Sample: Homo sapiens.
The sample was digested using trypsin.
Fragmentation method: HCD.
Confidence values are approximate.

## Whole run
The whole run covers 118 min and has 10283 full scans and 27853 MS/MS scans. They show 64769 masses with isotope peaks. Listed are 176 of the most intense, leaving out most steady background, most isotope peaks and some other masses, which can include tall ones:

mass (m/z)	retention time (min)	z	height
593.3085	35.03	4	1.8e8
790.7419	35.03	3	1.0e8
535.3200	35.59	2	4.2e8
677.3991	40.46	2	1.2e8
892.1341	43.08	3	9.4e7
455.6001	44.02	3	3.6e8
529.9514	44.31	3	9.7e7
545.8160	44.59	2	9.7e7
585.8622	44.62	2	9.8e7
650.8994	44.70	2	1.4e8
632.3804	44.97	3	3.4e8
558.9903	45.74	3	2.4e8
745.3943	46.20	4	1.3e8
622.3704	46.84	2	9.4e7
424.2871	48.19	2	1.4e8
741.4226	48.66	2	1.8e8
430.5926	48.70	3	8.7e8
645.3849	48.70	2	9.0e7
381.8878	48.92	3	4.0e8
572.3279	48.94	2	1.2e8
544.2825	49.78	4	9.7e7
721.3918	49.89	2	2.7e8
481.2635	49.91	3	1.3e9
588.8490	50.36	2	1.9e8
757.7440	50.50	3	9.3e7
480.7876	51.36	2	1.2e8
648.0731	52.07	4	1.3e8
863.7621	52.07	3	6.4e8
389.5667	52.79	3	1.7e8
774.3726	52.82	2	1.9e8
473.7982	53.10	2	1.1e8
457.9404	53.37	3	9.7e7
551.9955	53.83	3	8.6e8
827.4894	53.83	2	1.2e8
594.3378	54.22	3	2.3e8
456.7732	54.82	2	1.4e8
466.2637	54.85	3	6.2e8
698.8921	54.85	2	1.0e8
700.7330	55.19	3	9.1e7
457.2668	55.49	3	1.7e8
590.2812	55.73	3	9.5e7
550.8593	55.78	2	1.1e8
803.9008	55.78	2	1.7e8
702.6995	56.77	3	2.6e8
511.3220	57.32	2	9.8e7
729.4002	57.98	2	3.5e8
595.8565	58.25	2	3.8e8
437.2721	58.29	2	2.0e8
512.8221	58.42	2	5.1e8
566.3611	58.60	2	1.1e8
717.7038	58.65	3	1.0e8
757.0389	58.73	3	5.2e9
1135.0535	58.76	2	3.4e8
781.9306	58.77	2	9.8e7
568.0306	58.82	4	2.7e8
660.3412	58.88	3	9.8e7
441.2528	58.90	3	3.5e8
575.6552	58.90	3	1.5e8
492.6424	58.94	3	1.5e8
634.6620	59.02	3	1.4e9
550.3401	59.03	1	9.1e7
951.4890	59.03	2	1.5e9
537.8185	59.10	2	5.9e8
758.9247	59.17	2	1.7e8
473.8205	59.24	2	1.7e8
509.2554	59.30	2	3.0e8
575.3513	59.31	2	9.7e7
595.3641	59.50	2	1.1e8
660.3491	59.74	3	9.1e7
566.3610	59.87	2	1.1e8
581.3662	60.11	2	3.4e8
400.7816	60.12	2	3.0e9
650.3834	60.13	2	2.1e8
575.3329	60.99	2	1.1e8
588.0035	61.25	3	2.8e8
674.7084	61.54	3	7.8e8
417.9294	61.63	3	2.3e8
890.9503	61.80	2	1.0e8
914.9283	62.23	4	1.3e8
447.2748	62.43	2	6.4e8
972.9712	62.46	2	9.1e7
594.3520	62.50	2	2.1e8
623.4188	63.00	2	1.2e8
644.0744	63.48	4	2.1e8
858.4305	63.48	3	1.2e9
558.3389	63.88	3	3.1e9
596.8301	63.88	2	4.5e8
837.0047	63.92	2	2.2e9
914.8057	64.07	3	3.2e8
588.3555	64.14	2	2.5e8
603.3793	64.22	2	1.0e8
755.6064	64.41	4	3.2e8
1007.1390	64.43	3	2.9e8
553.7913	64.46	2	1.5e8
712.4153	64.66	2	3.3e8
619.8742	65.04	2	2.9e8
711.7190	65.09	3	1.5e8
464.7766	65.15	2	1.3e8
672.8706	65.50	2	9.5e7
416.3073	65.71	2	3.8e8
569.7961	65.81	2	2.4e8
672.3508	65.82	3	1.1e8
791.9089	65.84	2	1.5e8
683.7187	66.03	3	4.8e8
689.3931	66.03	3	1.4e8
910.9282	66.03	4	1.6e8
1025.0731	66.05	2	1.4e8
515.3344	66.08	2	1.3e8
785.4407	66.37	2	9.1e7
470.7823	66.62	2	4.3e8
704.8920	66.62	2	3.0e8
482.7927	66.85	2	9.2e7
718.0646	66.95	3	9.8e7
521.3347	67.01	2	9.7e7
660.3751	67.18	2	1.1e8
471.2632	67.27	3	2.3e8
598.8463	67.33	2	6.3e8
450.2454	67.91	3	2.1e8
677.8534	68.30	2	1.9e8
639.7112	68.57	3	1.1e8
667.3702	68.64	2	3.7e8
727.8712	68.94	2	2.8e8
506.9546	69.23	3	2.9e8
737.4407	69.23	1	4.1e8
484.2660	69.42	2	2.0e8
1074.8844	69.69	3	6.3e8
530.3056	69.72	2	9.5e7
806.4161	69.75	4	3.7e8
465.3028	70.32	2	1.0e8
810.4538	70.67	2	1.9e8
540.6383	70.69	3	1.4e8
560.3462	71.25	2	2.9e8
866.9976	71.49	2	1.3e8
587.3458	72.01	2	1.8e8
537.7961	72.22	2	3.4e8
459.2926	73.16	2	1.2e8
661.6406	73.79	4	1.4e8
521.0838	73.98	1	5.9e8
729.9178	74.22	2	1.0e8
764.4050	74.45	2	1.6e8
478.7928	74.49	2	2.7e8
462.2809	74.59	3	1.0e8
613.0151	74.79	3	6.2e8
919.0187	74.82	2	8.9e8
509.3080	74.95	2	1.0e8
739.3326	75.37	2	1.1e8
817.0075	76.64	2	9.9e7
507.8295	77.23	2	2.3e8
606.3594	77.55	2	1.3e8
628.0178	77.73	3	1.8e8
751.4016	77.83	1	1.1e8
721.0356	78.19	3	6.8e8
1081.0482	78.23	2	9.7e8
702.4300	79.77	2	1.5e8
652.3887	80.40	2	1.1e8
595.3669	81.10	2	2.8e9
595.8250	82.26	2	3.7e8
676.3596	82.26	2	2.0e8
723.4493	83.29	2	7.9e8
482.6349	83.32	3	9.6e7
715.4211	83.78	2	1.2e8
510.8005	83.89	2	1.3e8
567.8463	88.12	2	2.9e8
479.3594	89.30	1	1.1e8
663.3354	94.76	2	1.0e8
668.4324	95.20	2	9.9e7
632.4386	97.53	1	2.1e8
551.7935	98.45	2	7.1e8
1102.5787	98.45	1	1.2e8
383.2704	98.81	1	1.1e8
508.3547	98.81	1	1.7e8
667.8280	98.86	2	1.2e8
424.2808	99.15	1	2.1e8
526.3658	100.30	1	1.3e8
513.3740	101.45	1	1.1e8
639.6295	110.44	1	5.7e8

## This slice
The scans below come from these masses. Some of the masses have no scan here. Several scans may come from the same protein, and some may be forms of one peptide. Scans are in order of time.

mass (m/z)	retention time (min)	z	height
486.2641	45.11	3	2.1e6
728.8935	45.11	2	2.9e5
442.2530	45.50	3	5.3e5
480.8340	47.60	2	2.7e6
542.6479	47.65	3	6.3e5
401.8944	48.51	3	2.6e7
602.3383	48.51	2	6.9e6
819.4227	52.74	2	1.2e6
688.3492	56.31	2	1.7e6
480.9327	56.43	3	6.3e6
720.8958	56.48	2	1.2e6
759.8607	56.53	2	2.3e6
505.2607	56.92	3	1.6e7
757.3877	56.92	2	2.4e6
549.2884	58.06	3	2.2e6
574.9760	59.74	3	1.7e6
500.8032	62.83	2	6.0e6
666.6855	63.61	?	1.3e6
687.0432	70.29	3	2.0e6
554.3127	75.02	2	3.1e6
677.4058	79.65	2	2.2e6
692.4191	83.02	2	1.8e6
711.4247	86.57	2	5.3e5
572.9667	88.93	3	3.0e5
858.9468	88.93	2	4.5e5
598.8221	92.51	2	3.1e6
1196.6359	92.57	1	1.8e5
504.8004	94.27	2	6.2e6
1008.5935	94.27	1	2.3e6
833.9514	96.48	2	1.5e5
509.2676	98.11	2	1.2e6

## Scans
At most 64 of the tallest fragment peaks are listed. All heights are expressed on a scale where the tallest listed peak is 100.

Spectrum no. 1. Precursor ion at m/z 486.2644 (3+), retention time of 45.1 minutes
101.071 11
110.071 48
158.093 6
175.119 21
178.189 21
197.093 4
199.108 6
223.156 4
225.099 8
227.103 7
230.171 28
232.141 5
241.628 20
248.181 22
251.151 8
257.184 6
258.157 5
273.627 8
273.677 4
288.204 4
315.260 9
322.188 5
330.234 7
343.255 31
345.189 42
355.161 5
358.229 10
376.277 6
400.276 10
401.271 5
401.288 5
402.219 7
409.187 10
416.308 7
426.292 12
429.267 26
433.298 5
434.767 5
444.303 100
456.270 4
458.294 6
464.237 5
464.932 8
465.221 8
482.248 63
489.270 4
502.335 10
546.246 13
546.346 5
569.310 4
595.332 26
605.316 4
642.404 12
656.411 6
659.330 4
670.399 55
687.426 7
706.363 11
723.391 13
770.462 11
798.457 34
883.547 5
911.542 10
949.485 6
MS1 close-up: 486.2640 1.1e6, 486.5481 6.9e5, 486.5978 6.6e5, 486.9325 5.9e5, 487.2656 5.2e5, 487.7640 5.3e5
Proposed peptide: (+229.16)-LTPEQLHSM(+15.99)R (firm, 99%)
Assignments:
- 175.119: y1
- 409.187: y3
- 546.246: y4
- 273.627: y4++
- 659.330: y5
- 343.255: b1
- 444.303: b2
- 670.399: b4
- 798.457: b5
- 911.542: b6
- 158.093: y1-NH3
- 258.157: y2-CH4SO
- 345.189: y3-CH4SO
- 482.248: y4-CH4SO
- 241.628: y4-CH4SO++
- 595.332: y5-CH4SO
- 723.391: y6-CH4SO
- 949.485: y8-CH4SO
- 426.292: b2-H2O
- 315.260: a1
- 416.308: a2
- 642.404: a4
- 770.462: a5
- 883.547: a6
- 464.932: precursor-CH4SO+++
- 199.108: internal TP
- 223.156: internal LH-CO
- 225.099: internal HS
- 227.103: internal PE
- 251.151: internal LH
- 355.161: internal PEQ
- 101.071: immonium Q
- 110.071: immonium H
- 230.171: whole tag

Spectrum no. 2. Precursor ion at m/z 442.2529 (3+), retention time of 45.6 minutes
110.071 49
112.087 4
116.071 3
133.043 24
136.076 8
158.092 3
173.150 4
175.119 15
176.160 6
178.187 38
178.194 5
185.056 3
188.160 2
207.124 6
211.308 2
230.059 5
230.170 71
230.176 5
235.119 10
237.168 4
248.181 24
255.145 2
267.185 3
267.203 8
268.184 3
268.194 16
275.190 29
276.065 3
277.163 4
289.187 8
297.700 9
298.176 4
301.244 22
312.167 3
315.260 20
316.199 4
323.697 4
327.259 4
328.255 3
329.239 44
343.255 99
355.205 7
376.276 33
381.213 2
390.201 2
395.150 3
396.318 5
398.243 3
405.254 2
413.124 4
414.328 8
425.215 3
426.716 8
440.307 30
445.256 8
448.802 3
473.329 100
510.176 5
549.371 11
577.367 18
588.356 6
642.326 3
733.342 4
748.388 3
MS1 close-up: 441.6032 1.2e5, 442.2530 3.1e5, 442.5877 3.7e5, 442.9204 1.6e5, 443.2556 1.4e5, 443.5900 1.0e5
Proposed peptide: (+229.16)-LPHC(+57.02)DPK(+229.16) (firm, 99%)
Assignments:
- 376.276: y1
- 473.329: y2
- 237.168: y2++
- 588.356: y3
- 748.388: y4
- 343.255: b1
- 440.307: b2
- 577.367: b3
- 289.187: b3++
- 426.716: b5++
- 315.260: a1
- 549.371: a3
- 207.124: internal PH-CO
- 235.119: internal PH
- 276.065: internal C(+57.02)D
- 395.150: internal PHC(+57.02)
- 413.124: internal HC(+57.02)D
- 510.176: internal PHC(+57.02)D
- 110.071: immonium H
- 133.043: immonium C(cam)
- 230.170: whole tag

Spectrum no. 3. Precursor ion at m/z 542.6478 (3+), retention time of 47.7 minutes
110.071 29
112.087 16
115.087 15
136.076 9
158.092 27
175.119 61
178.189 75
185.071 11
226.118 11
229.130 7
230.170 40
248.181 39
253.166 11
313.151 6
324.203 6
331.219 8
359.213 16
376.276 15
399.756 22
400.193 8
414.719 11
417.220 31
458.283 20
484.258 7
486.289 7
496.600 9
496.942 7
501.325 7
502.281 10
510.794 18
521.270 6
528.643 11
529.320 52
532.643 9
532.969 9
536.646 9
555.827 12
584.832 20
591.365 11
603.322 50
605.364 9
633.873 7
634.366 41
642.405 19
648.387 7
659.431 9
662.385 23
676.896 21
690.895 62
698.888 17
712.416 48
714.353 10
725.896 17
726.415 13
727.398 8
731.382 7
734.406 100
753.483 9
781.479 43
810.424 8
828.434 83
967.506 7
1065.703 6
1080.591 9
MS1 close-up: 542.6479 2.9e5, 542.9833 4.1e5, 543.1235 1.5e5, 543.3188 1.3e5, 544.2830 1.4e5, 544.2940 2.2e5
Proposed peptide: (+229.16)-EVALRPQSVGGGAR (firm, 99%)
Assignments:
- 175.119: y1
- 417.220: y5
- 603.322: y7
- 731.382: y8
- 828.434: y9
- 414.719: y9++
- 584.832: y12++
- 634.366: y13++
- 359.213: b1
- 458.283: b2
- 529.320: b3
- 642.405: b4
- 399.756: b5++
- 555.827: b8++
- 605.364: b9++
- 633.873: b10++
- 662.385: b11++
- 690.895: b12++
- 726.415: b13++
- 158.092: y1-NH3
- 229.130: y2-NH3
- 400.193: y5-NH3
- 714.353: y8-NH3
- 810.424: y9-H2O
- 967.506: y10-NH3
- 484.258: y10-NH3++
- 1080.591: y11-NH3
- 781.479: b5-NH3
- 331.219: a1
- 501.325: a3
- 536.646: precursor-H2O+++
- 226.118: internal PQ
- 313.151: internal PQS
- 112.087: immonium R-NH3
- 230.170: whole tag

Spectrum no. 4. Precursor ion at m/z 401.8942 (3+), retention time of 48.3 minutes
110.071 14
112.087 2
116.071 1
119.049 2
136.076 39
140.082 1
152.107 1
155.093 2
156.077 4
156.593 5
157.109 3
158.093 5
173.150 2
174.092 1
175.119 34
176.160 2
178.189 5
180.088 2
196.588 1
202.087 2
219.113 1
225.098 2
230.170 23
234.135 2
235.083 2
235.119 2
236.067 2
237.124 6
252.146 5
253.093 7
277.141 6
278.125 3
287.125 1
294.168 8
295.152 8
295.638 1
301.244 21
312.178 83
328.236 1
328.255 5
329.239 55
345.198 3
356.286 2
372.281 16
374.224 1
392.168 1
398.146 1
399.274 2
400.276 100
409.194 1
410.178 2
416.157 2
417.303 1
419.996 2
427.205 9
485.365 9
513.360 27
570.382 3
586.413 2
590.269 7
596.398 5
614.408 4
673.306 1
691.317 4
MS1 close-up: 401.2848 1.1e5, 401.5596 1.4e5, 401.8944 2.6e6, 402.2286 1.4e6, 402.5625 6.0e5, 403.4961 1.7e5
Proposed peptide: (+229.16)-VALTYDHR (firm, 99%)
Assignments:
- 175.119: y1
- 312.178: y2
- 156.593: y2++
- 427.205: y3
- 590.269: y4
- 295.638: y4++
- 691.317: y5
- 329.239: b1
- 400.276: b2
- 513.360: b3
- 614.408: b4
- 157.109: y1-H2O
- 158.093: y1-NH3
- 294.168: y2-H2O
- 295.152: y2-NH3
- 409.194: y3-H2O
- 410.178: y3-NH3
- 287.125: y4-NH3++
- 673.306: y5-H2O
- 596.398: b4-H2O
- 301.244: a1
- 372.281: a2
- 485.365: a3
- 586.413: a4
- 225.098: internal DH-CO
- 253.093: internal DH
- 416.157: internal YDH
- 110.071: immonium H
- 112.087: immonium R-NH3
- 136.076: immonium Y
- 230.170: whole tag

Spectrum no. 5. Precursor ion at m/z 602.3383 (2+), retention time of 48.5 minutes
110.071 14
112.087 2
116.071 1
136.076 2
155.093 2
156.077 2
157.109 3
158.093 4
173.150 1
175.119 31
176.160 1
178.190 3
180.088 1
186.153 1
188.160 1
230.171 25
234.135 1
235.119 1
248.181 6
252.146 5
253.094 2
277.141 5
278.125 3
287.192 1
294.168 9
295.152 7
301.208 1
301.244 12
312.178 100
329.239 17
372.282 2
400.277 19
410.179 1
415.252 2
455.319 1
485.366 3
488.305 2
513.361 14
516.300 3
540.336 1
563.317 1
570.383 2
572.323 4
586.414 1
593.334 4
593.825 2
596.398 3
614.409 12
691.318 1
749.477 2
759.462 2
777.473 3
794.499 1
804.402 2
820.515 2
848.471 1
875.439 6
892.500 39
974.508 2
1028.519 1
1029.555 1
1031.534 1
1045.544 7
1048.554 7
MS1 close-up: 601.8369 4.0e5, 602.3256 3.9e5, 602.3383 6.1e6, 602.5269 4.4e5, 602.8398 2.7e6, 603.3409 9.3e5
Same neutral mass as scan 4, in a different charge state and at about the same time. The peaks in common include that scan's b1, b2, b3, b4, y1, y2 and y5.
Proposed peptide: (+229.16)-VALTYDHR (firm, 99%)
Assignments:
- 175.119: y1
- 312.178: y2
- 691.318: y5
- 804.402: y6
- 875.439: y7
- 329.239: b1
- 400.277: b2
- 513.361: b3
- 614.409: b4
- 777.473: b5
- 892.500: b6
- 1029.555: b7
- 157.109: y1-H2O
- 158.093: y1-NH3
- 294.168: y2-H2O
- 295.152: y2-NH3
- 410.179: y3-NH3
- 596.398: b4-H2O
- 759.462: b5-H2O
- 301.244: a1
- 372.282: a2
- 485.366: a3
- 586.414: a4
- 749.477: a5
- 593.334: precursor-H2O++
- 593.825: precursor-NH3++
- 253.094: internal DH
- 110.071: immonium H
- 112.087: immonium R-NH3
- 136.076: immonium Y
- 230.171: whole tag

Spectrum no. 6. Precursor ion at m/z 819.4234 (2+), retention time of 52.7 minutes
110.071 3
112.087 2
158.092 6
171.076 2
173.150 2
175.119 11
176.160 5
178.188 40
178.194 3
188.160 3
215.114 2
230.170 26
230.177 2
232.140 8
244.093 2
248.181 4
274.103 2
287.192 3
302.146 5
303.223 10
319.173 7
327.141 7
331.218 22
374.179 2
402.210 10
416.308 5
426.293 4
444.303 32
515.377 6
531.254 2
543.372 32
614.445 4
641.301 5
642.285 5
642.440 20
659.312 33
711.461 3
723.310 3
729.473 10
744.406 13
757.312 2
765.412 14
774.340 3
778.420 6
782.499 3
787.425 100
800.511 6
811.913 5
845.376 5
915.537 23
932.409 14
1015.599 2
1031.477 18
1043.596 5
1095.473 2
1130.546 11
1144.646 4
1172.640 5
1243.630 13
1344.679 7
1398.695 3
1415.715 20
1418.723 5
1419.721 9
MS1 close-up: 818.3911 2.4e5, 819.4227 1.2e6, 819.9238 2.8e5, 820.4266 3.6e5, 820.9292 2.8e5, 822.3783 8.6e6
Proposed peptide: (+229.16)-TLVVSADQEM(+15.99)SGR (firm, 99%)
Assignments:
- 175.119: y1
- 232.140: y2
- 319.173: y3
- 723.310: y6
- 1095.473: y10
- 331.218: b1
- 444.303: b2
- 543.372: b3
- 642.440: b4
- 729.473: b5
- 800.511: b6
- 915.537: b7
- 1043.596: b8
- 1172.640: b9
- 158.092: y1-NH3
- 215.114: y2-NH3
- 302.146: y3-NH3
- 402.210: y4-CH4SO
- 531.254: y5-CH4SO
- 659.312: y6-CH4SO
- 774.340: y7-CH4SO
- 845.376: y8-CH4SO
- 932.409: y9-CH4SO
- 1031.477: y10-CH4SO
- 1130.546: y11-CH4SO
- 1243.630: y12-CH4SO
- 426.293: b2-H2O
- 711.461: b5-H2O
- 782.499: b6-H2O
- 303.223: a1
- 416.308: a2
- 515.377: a3
- 614.445: a4
- 1015.599: a8
- 1144.646: a9
- 787.425: precursor-CH4SO++
- 274.103: internal SAD
- 112.087: immonium R-NH3
- 230.170: whole tag

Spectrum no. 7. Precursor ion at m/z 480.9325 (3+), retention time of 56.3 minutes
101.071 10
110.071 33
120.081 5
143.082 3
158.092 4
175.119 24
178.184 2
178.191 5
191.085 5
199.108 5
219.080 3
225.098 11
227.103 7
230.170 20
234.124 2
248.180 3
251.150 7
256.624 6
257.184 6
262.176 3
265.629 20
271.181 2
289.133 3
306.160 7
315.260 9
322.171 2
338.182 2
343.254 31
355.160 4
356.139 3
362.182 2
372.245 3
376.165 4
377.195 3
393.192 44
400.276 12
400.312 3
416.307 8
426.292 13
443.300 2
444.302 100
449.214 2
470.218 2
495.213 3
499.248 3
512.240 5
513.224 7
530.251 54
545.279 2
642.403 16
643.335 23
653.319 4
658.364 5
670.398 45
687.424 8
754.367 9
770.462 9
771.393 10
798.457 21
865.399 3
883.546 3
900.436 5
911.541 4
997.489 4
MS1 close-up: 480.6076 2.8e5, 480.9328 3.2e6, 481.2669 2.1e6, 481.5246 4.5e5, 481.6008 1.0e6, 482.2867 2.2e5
Against scan 1, this peptide measures about 16.00 Da lighter. Recurring here: that scan's b1, b2, b4, b5, b6 and y1. Shifted by that mass, divided by the ion's charge: scan 1's y3 to 393.192, y4 to 530.251, y4++ to 265.629, y5 to 643.335.
Proposed peptide: (+229.16)-LTPEQLHSMR (firm, 99%)
Assignments:
- 175.119: y1
- 306.160: y2
- 393.192: y3
- 530.251: y4
- 265.629: y4++
- 643.335: y5
- 322.171: y5++
- 771.393: y6
- 900.436: y7
- 997.489: y8
- 499.248: y8++
- 343.254: b1
- 444.302: b2
- 670.398: b4
- 798.457: b5
- 911.541: b6
- 158.092: y1-NH3
- 289.133: y2-NH3
- 376.165: y3-NH3
- 512.240: y4-H2O
- 513.224: y4-NH3
- 256.624: y4-H2O++
- 754.367: y6-NH3
- 377.195: y6-H2O++
- 426.292: b2-H2O
- 315.260: a1
- 416.307: a2
- 642.403: a4
- 770.462: a5
- 883.546: a6
- 191.085: internal SM-CO
- 199.108: internal TP
- 219.080: internal SM
- 225.098: internal HS
- 227.103: internal PE
- 251.150: internal LH
- 338.182: internal LHS
- 355.160: internal PEQ
- 356.139: internal HSM
- 101.071: immonium Q
- 110.071: immonium H
- 230.170: whole tag

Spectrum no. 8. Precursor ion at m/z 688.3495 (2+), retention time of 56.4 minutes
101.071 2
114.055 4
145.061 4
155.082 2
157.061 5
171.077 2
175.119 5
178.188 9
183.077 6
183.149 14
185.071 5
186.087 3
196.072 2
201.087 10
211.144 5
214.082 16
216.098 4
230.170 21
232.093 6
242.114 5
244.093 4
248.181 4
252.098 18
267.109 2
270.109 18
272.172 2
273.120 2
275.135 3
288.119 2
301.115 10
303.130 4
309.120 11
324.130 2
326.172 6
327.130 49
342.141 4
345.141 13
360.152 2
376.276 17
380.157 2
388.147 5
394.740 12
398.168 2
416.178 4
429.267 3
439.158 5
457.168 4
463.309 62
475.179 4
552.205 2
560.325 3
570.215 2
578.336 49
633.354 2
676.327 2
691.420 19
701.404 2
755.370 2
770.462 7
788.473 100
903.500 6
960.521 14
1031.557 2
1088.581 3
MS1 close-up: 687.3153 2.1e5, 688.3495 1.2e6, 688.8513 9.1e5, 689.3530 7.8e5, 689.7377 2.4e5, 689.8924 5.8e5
Proposed peptide: (+42.01)-ASSGAGDPLDSK(+229.16) (firm, 99%)
Assignments:
- 376.276: y1
- 463.309: y2
- 578.336: y3
- 691.420: y4
- 788.473: y5
- 903.500: y6
- 960.521: y7
- 1031.557: y8
- 1088.581: y9
- 114.055: b1
- 201.087: b2
- 288.119: b3
- 345.141: b4
- 416.178: b5
- 560.325: y3-H2O
- 770.462: y5-H2O
- 183.077: b2-H2O
- 270.109: b3-H2O
- 327.130: b4-H2O
- 398.168: b5-H2O
- 570.215: b7-H2O
- 145.061: internal SG
- 183.149: internal PL-CO
- 186.087: internal GAG
- 211.144: internal PL
- 214.082: internal SSG-H2O
- 216.098: internal SGA
- 232.093: internal SSG
- 244.093: internal AGD
- 273.120: internal SGAG
- 301.115: internal GAGD
- 303.130: internal SSGA
- 326.172: internal DPL
- 230.170: whole tag

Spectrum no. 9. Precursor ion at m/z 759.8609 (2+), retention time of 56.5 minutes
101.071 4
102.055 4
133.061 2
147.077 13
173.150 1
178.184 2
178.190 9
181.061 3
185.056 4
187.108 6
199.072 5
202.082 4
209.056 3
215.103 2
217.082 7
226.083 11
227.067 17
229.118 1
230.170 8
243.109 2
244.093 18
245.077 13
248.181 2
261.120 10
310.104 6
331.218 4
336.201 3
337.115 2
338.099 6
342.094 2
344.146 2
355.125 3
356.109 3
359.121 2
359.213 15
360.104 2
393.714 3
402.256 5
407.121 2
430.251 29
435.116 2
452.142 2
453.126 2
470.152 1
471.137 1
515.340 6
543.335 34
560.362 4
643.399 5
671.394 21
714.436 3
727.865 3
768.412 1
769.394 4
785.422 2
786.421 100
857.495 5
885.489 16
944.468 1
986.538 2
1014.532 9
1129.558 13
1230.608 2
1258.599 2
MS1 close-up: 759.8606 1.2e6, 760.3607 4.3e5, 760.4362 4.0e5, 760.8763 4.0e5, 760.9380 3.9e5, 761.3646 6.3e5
Proposed peptide: (+229.16)-EALQDVEDENQ (firm, 99%)
Assignments:
- 147.077: y1
- 261.120: y2
- 359.213: b1
- 430.251: b2
- 543.335: b3
- 671.394: b4
- 786.421: b5
- 885.489: b6
- 1014.532: b7
- 1129.558: b8
- 1258.599: b9
- 243.109: y2-H2O
- 244.093: y2-NH3
- 768.412: b5-H2O
- 769.394: b5-NH3
- 331.218: a1
- 402.256: a2
- 515.340: a3
- 643.399: a4
- 857.495: a6
- 986.538: a7
- 1230.608: a9
- 187.108: internal DV-CO
- 215.103: internal DV
- 217.082: internal ED-CO
- 227.067: internal ED-H2O
- 229.118: internal VE
- 245.077: internal ED
- 344.146: internal DVE
- 359.121: internal DEN
- 101.071: immonium Q
- 102.055: immonium E
- 230.170: whole tag

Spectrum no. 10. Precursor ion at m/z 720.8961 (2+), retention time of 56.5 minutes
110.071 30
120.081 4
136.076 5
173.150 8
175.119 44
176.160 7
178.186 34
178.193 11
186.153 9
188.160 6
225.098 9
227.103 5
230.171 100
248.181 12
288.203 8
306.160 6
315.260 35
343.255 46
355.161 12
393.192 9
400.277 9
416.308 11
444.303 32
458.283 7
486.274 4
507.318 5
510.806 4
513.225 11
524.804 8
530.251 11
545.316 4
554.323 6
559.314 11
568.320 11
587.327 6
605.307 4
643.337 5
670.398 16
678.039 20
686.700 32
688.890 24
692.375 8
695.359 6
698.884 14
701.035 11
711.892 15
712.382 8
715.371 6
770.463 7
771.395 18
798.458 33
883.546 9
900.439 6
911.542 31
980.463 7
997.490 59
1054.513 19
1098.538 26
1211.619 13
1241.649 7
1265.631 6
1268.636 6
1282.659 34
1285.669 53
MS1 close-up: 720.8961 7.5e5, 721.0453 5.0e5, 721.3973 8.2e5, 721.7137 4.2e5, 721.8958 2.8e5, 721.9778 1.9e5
Same neutral mass as scan 7, at another charge and at about the same time. Shared peaks include that scan's y1, y2, y3, y4, y5, y6, y7 and y8.
Proposed peptide: (+229.16)-LTPEQLHSMR (firm, 99%)
Assignments:
- 175.119: y1
- 306.160: y2
- 393.192: y3
- 530.251: y4
- 643.337: y5
- 771.395: y6
- 900.439: y7
- 997.490: y8
- 1098.538: y9
- 343.255: b1
- 444.303: b2
- 670.398: b4
- 798.458: b5
- 911.542: b6
- 524.804: b7++
- 568.320: b8++
- 513.225: y4-NH3
- 980.463: y8-NH3
- 559.314: b8-H2O++
- 315.260: a1
- 416.308: a2
- 770.463: a5
- 883.546: a6
- 711.892: precursor-H2O++
- 712.382: precursor-NH3++
- 225.098: internal HS
- 227.103: internal PE
- 355.161: internal PEQ
- 605.307: internal PEQLH
- 110.071: immonium H
- 230.171: whole tag

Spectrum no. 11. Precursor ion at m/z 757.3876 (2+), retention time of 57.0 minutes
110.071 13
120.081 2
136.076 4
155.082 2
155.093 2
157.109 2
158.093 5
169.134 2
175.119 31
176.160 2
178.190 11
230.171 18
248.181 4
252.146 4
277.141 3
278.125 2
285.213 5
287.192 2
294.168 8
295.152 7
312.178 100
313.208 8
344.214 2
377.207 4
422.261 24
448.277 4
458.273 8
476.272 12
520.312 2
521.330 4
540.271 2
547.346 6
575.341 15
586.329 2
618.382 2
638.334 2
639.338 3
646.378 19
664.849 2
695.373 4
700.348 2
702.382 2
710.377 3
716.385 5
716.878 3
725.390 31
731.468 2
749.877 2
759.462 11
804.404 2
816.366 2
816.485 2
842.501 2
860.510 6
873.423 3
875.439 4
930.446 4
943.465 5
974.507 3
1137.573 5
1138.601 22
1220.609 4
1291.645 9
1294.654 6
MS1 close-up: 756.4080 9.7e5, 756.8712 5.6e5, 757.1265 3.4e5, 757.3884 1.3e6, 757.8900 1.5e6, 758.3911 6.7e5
Relative to scan 5, the neutral mass is about 310.10 Da heavier. Recurring here: scan 5's y1, y2, y6 and y7. Moved by the same mass: scan 5's b1 to 639.338 (b3 here), b2 to 710.377 (b4 here).
Proposed peptide: (+229.16)-M(+15.99)YVALTYDHR (firm, 99%)
Assignments:
- 175.119: y1
- 312.178: y2
- 804.404: y6
- 875.439: y7
- 974.507: y8
- 1137.573: y9
- 377.207: b1
- 540.271: b2
- 639.338: b3
- 710.377: b4
- 157.109: y1-H2O
- 158.093: y1-NH3
- 294.168: y2-H2O
- 295.152: y2-NH3
- 476.272: b2-CH4SO
- 575.341: b3-CH4SO
- 646.378: b4-CH4SO
- 759.462: b5-CH4SO
- 860.510: b6-CH4SO
- 1138.601: b8-CH4SO
- 725.390: precursor-CH4SO++
- 110.071: immonium H
- 136.076: immonium Y
- 230.171: whole tag

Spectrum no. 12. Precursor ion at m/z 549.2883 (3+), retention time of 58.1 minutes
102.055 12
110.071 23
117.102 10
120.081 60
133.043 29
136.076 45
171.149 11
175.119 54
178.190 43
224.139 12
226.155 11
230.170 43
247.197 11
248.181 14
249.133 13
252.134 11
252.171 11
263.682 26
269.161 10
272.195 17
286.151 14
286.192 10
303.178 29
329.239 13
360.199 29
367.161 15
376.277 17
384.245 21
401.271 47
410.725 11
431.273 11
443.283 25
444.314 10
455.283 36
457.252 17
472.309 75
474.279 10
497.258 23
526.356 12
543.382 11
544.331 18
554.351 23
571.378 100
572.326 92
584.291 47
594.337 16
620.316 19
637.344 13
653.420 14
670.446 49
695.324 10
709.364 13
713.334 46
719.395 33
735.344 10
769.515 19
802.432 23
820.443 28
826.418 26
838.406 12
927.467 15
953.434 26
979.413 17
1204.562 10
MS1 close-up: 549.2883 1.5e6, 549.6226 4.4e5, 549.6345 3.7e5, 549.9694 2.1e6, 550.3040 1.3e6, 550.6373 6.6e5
Proposed peptide: (+229.16)-VNEFTLESHGQR (firm, 99%)
Assignments:
- 175.119: y1
- 303.178: y2
- 360.199: y3
- 497.258: y4
- 249.133: y4++
- 584.291: y5
- 713.334: y6
- 826.418: y7
- 927.467: y8
- 329.239: b1
- 443.283: b2
- 572.326: b3
- 719.395: b4
- 820.443: b5
- 286.151: y2-NH3
- 695.324: y6-H2O
- 802.432: b5-H2O
- 544.331: a3
- 102.055: immonium E
- 110.071: immonium H
- 120.081: immonium F
- 230.170: whole tag

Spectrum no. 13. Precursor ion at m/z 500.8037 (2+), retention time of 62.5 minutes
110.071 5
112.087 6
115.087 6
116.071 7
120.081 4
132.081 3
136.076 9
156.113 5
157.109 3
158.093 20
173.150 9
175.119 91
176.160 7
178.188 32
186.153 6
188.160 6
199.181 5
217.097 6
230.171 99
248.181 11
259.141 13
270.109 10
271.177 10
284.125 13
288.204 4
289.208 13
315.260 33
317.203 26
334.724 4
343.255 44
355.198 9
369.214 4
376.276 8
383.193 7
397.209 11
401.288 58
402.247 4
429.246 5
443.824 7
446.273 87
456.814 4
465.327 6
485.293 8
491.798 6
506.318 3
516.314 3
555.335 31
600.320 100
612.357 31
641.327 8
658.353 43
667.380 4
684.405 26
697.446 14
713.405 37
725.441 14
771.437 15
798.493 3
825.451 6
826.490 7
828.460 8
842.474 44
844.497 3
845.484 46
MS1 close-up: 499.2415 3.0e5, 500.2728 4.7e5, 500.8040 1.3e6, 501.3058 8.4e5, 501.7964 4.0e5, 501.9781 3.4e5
Proposed peptide: (+229.16)-SPADLIR (good, 90%)
Assignments:
- 175.119: y1
- 288.204: y2
- 401.288: y3
- 516.314: y4
- 684.405: y6
- 317.203: b1
- 485.293: b3
- 600.320: b4
- 713.405: b5
- 826.490: b6
- 157.109: y1-H2O
- 158.093: y1-NH3
- 271.177: y2-NH3
- 667.380: y6-NH3
- 289.208: a1
- 798.493: a6
- 491.798: precursor-H2O++
- 284.125: internal PAD
- 397.209: internal PADL
- 112.087: immonium R-NH3
- 230.171: whole tag

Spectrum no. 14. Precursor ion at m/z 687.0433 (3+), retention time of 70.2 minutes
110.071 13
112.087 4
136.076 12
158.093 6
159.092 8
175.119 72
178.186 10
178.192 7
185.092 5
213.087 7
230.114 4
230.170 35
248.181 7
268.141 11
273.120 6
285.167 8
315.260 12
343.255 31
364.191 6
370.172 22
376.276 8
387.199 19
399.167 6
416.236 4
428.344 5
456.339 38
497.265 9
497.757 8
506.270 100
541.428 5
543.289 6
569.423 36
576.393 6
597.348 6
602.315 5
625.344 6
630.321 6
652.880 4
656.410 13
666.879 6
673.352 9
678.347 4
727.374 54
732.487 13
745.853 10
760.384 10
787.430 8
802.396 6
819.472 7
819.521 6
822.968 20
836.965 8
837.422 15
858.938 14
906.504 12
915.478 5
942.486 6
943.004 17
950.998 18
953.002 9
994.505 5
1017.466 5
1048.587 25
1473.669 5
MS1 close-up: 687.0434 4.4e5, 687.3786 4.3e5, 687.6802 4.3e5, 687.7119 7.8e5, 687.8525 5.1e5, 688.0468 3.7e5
Proposed peptide: (+229.16)-LLIYSNN(+0.98)QRPSGVPDR (firm, 99%)
Assignments:
- 175.119: y1
- 387.199: y3
- 543.289: y5
- 630.321: y6
- 727.374: y7
- 364.191: y7++
- 506.270: y9++
- 745.853: y13++
- 802.396: y14++
- 858.938: y15++
- 343.255: b1
- 456.339: b2
- 569.423: b3
- 732.487: b4
- 819.521: b5
- 1048.587: b7
- 666.879: b9++
- 787.430: b12++
- 836.965: b13++
- 943.004: b15++
- 158.093: y1-NH3
- 273.120: y2-NH3
- 370.172: y3-NH3
- 994.505: y9-NH3
- 497.265: y9-H2O++
- 497.757: y9-NH3++
- 1473.669: y13-NH3
- 315.260: a1
- 428.344: a2
- 541.428: a3
- 185.092: internal PS
- 213.087: internal PD
- 285.167: internal QR
- 112.087: immonium R-NH3
- 136.076: immonium Y
- 230.170: whole tag

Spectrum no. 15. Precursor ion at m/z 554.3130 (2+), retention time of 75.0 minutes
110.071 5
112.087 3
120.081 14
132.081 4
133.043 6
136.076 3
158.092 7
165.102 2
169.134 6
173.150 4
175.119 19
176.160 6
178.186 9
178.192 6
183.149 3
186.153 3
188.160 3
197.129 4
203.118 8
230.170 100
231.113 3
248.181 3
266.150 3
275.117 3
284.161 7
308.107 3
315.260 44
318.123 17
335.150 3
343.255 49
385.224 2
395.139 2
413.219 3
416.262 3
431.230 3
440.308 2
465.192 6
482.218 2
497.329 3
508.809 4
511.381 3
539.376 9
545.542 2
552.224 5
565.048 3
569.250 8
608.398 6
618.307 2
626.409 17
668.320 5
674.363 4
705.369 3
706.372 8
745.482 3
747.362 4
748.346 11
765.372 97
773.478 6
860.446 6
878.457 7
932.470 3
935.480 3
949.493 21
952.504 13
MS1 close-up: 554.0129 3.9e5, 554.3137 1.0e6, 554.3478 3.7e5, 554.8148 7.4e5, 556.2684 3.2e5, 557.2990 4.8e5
Proposed peptide: (+229.16)-IPVSFC(+57.02)R (firm, 99%)
Assignments:
- 175.119: y1
- 335.150: y2
- 482.218: y3
- 569.250: y4
- 668.320: y5
- 765.372: y6
- 343.255: b1
- 440.308: b2
- 539.376: b3
- 626.409: b4
- 773.478: b5
- 158.092: y1-NH3
- 318.123: y2-NH3
- 465.192: y3-NH3
- 552.224: y4-NH3
- 747.362: y6-H2O
- 748.346: y6-NH3
- 608.398: b4-H2O
- 315.260: a1
- 511.381: a3
- 745.482: a5
- 169.134: internal PV-CO
- 197.129: internal PV
- 266.150: internal PVS-H2O
- 284.161: internal PVS
- 308.107: internal FC(+57.02)
- 395.139: internal SFC(+57.02)
- 431.230: internal PVSF
- 112.087: immonium R-NH3
- 120.081: immonium F
- 133.043: immonium C(cam)
- 230.170: whole tag

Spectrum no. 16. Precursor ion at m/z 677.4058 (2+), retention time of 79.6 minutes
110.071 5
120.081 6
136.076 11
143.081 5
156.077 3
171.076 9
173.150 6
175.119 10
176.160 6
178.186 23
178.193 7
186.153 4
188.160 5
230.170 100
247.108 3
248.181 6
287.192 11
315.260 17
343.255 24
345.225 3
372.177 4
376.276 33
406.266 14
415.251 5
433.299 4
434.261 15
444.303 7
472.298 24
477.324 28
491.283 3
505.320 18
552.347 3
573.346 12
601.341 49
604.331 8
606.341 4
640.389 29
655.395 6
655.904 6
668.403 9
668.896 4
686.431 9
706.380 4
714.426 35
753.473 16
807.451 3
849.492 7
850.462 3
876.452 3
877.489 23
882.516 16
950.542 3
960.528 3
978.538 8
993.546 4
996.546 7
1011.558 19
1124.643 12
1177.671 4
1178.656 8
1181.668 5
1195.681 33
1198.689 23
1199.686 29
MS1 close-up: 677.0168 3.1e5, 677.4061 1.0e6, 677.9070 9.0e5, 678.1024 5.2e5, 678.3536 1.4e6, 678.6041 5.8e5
Proposed peptide: (+229.16)-LEELYTK(+229.16) (firm, 99%)
Assignments:
- 376.276: y1
- 477.324: y2
- 640.389: y3
- 753.473: y4
- 882.516: y5
- 1011.558: y6
- 343.255: b1
- 472.298: b2
- 601.341: b3
- 714.426: b4
- 877.489: b5
- 978.538: b6
- 993.546: y6-H2O
- 960.528: b6-H2O
- 315.260: a1
- 444.303: a2
- 573.346: a3
- 686.431: a4
- 849.492: a5
- 950.542: a6
- 668.403: precursor-H2O++
- 668.896: precursor-NH3++
- 372.177: internal EEL
- 136.076: immonium Y
- 230.170: whole tag

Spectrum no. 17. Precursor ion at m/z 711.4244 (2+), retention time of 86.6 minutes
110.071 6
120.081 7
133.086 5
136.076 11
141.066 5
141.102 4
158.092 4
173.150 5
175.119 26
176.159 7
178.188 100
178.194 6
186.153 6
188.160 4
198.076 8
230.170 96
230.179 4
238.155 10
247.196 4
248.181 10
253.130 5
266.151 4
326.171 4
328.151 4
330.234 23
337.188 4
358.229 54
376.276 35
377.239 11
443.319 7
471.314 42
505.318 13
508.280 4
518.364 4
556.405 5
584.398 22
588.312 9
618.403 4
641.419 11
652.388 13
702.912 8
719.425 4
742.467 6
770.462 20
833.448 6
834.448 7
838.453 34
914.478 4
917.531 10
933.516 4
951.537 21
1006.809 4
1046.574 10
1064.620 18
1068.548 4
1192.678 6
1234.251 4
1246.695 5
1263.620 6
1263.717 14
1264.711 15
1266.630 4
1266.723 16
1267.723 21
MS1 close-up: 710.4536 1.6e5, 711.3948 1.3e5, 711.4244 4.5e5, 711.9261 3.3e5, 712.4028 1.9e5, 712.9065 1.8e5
Proposed peptide: (+229.16)-QLLGEFEK(+229.16) (firm, 99%)
Assignments:
- 376.276: y1
- 505.318: y2
- 652.388: y3
- 838.453: y5
- 951.537: y6
- 1064.620: y7
- 358.229: b1
- 471.314: b2
- 584.398: b3
- 641.419: b4
- 770.462: b5
- 917.531: b6
- 1046.574: b7
- 330.234: a1
- 443.319: a2
- 556.405: a3
- 742.467: a5
- 702.912: precursor-NH3++
- 120.081: immonium F
- 230.170: whole tag

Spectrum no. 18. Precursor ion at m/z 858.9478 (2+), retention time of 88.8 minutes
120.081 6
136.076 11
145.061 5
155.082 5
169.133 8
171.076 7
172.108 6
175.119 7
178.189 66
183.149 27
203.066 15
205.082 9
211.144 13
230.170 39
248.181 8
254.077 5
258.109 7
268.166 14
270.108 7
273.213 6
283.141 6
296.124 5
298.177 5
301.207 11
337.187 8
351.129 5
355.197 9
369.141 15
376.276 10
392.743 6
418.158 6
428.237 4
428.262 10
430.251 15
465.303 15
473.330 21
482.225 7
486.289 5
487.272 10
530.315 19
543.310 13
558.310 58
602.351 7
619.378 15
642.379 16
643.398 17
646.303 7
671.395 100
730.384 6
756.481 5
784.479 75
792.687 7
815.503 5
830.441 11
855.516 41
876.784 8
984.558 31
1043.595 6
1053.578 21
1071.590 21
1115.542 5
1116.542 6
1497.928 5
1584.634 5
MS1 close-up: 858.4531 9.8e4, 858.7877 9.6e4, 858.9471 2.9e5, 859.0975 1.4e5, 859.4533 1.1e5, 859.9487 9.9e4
Proposed peptide: (+229.16)-AEGALLAESPLGSSDA (firm, 99%)
Assignments:
- 205.082: y2
- 646.303: y7
- 301.207: b1
- 430.251: b2
- 487.272: b3
- 558.310: b4
- 671.395: b5
- 784.479: b6
- 855.516: b7
- 984.558: b8
- 1071.590: b9
- 418.158: y5-H2O
- 1053.578: b9-H2O
- 273.213: a1
- 530.315: a4
- 643.398: a5
- 756.481: a6
- 1043.595: a9
- 145.061: internal GS
- 183.149: internal PL-CO
- 203.066: internal SD
- 211.144: internal PL
- 258.109: internal EGA
- 268.166: internal PLG
- 298.177: internal SPL
- 355.197: internal SPLG
- 230.170: whole tag

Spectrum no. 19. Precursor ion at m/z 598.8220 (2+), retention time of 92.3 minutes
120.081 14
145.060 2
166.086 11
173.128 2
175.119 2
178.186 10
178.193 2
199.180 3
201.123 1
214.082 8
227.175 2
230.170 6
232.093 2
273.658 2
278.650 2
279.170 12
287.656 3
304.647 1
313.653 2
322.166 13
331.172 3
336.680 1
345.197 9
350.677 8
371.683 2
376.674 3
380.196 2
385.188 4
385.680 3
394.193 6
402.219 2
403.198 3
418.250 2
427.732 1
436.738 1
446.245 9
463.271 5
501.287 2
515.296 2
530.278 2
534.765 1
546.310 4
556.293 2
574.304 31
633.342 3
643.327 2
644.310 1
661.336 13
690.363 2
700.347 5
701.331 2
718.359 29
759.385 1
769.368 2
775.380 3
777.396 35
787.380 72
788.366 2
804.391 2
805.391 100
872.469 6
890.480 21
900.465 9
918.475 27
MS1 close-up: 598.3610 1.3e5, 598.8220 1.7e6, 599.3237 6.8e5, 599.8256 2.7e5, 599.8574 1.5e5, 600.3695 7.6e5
Proposed peptide: (+229.16)-DTQSGSLLF (firm, 99%)
Assignments:
- 166.086: y1
- 279.170: y2
- 345.197: b1
- 446.245: b2
- 574.304: b3
- 661.336: b4
- 718.359: b5
- 805.391: b6
- 918.475: b7
- 556.293: b3-H2O
- 643.327: b4-H2O
- 644.310: b4-NH3
- 700.347: b5-H2O
- 701.331: b5-NH3
- 787.380: b6-H2O
- 788.366: b6-NH3
- 900.465: b7-H2O
- 418.250: a2
- 546.310: a3
- 633.342: a4
- 690.363: a5
- 777.396: a6
- 890.480: a7
- 145.060: internal SG
- 173.128: internal SL-CO
- 199.180: internal LL-CO
- 201.123: internal SL
- 214.082: internal SGS-H2O
- 227.175: internal LL
- 232.093: internal SGS
- 120.081: immonium F
- 230.170: whole tag

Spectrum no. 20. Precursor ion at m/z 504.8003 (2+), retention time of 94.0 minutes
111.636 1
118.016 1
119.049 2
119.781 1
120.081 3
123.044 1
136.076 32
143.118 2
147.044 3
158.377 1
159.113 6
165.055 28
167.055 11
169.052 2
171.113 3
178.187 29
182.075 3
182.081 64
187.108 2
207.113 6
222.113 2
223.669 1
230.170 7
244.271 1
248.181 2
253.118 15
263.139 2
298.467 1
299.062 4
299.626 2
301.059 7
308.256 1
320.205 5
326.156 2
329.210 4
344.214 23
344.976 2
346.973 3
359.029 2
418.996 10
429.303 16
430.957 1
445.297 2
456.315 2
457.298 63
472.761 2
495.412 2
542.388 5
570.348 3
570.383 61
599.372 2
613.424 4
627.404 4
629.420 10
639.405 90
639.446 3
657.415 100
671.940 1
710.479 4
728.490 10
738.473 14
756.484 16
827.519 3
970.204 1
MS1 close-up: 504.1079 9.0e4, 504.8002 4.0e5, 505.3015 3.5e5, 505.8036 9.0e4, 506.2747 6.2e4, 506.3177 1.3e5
Proposed peptide: (+229.16)-NLLSVAY (firm, 99%)
Assignments:
- 182.081: y1
- 253.118: y2
- 344.214: b1
- 457.298: b2
- 570.383: b3
- 657.415: b4
- 756.484: b5
- 827.519: b6
- 639.405: b4-H2O
- 738.473: b5-H2O
- 429.303: a2
- 542.388: a3
- 629.420: a4
- 728.490: a5
- 143.118: internal VA-CO
- 159.113: internal SV-CO
- 171.113: internal VA
- 187.108: internal SV
- 136.076: immonium Y
- 230.170: whole tag

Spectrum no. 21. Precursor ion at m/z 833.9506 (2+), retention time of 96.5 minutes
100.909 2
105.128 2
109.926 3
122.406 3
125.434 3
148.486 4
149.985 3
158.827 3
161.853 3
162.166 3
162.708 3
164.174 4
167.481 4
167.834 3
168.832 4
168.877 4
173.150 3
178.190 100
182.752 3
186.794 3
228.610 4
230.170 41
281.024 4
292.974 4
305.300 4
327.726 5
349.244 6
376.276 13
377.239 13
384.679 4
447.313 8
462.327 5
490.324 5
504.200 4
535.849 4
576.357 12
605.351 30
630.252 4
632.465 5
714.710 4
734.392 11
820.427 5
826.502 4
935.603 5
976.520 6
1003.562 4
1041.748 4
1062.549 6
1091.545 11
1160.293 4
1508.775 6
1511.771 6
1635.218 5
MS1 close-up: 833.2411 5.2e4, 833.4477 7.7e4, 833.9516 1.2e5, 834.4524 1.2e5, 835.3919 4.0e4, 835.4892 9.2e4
Proposed peptide: (+229.16)-FLDELEDEAK(+229.16) (firm, 99%)
Assignments:
- 376.276: y1
- 447.313: y2
- 576.357: y3
- 820.427: y5
- 1062.549: y7
- 377.239: b1
- 490.324: b2
- 605.351: b3
- 734.392: b4
- 976.520: b6
- 1091.545: b7
- 349.244: a1
- 462.327: a2
- 230.170: whole tag

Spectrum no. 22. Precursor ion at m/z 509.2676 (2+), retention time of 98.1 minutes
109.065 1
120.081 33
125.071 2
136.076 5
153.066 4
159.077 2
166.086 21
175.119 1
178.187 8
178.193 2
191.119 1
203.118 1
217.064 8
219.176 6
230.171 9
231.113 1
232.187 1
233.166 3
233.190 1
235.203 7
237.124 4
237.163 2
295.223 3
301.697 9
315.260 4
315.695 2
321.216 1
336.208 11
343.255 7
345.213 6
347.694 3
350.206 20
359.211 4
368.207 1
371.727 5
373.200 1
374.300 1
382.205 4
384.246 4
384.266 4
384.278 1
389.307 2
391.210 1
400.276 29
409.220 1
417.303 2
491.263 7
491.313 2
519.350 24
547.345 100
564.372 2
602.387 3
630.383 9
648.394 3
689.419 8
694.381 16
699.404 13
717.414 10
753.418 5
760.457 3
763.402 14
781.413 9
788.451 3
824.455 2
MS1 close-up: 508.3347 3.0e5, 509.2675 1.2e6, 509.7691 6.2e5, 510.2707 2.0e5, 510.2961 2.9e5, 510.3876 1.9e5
Proposed peptide: (+229.16)-LGFM(+15.99)SAF (firm, 99%)
Assignments:
- 166.086: y1
- 237.124: y2
- 343.255: b1
- 400.276: b2
- 547.345: b3
- 694.381: b4
- 781.413: b5
- 630.383: b4-CH4SO
- 717.414: b5-CH4SO
- 763.402: b5-H2O
- 788.451: b6-CH4SO
- 315.260: a1
- 519.350: a3
- 753.418: a5
- 159.077: internal SA
- 120.081: immonium F
- 230.171: whole tag

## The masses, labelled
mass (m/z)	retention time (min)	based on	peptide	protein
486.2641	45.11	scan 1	(+229.16)-LTPEQLHSM(+15.99)R	COA3
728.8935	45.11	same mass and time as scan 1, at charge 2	(+229.16)-LTPEQLHSM(+15.99)R	COA3
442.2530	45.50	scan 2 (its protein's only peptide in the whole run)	(+229.16)-LPHC(+57.02)DPK(+229.16)	TJP1 (rests on one peptide)
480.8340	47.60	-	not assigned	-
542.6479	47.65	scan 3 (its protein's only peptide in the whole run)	(+229.16)-EVALRPQSVGGGAR	KHNYN (rests on one peptide)
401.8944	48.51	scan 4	(+229.16)-VALTYDHR	DLST
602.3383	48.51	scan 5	(+229.16)-VALTYDHR	DLST
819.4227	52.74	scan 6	(+229.16)-TLVVSADQEM(+15.99)SGR	SYNPO
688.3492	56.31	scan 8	(+42.01)-ASSGAGDPLDSK(+229.16)	COA3
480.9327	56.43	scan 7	(+229.16)-LTPEQLHSMR	COA3
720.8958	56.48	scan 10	(+229.16)-LTPEQLHSMR	COA3
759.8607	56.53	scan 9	(+229.16)-EALQDVEDENQ	YWHAE
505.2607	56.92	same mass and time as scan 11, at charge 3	(+229.16)-M(+15.99)YVALTYDHR	DLST
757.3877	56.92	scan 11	(+229.16)-M(+15.99)YVALTYDHR	DLST
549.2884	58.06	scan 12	(+229.16)-VNEFTLESHGQR	SYNPO
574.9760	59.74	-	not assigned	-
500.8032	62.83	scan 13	(+229.16)-SPADLIR	OS9
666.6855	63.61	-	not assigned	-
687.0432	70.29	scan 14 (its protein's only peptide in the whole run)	(+229.16)-LLIYSNN(+0.98)QRPSGVPDR	IGLV1-44 (or a close relative) (rests on one peptide)
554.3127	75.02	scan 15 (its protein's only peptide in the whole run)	(+229.16)-IPVSFC(+57.02)R	LRCH4 (rests on one peptide)
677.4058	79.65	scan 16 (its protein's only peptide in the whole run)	(+229.16)-LEELYTK(+229.16)	PSMD13 (rests on one peptide)
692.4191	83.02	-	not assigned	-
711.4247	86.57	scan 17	(+229.16)-QLLGEFEK(+229.16)	OS9
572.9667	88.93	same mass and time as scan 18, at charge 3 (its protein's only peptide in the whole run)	(+229.16)-AEGALLAESPLGSSDA	CLEC14A (rests on one peptide)
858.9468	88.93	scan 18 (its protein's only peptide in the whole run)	(+229.16)-AEGALLAESPLGSSDA	CLEC14A (rests on one peptide)
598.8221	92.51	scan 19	(+229.16)-DTQSGSLLF	SERPINH1
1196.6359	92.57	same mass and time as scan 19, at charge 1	(+229.16)-DTQSGSLLF	SERPINH1
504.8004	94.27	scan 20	(+229.16)-NLLSVAY	YWHAE (or a close relative)
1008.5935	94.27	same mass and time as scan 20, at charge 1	(+229.16)-NLLSVAY	YWHAE (or a close relative)
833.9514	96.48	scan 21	(+229.16)-FLDELEDEAK(+229.16)	COA3
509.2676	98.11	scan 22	(+229.16)-LGFM(+15.99)SAF	DLST

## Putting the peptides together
- Scans 1, 7, 8, 10 and 21: 3 peptides of Cytochrome c oxidase assembly factor 3 homolog, mitochondrial (COA3, Q9Y2R0). These scans cover residues 2-13, 30-39 and 84-93 of its 106 residues.
- Scans 4, 5, 11 and 22: 3 peptides of Dihydrolipoyllysine-residue succinyltransferase component of 2-oxoglutarate dehydrogenase complex, mitochondrial (DLST, P36957). These scans cover residues 278-284 and 416-425 of its 453 residues.
- Scans 6 and 12: 2 peptides of Synaptopodin (SYNPO, Q8N3V7). These scans cover residues 181-192 and 444-456 of its 929 residues.
- Scans 9 and 20: 2 peptides of 14-3-3 protein epsilon (YWHAE, P62258). These scans cover residues 43-49 and 245-255 of its 255 residues. 1 of the peptides could also come from a close relative.
- Scans 13 and 17: 2 peptides of Protein OS-9 (OS9, Q13438). These scans cover residues 361-367 and 431-438 of its 667 residues.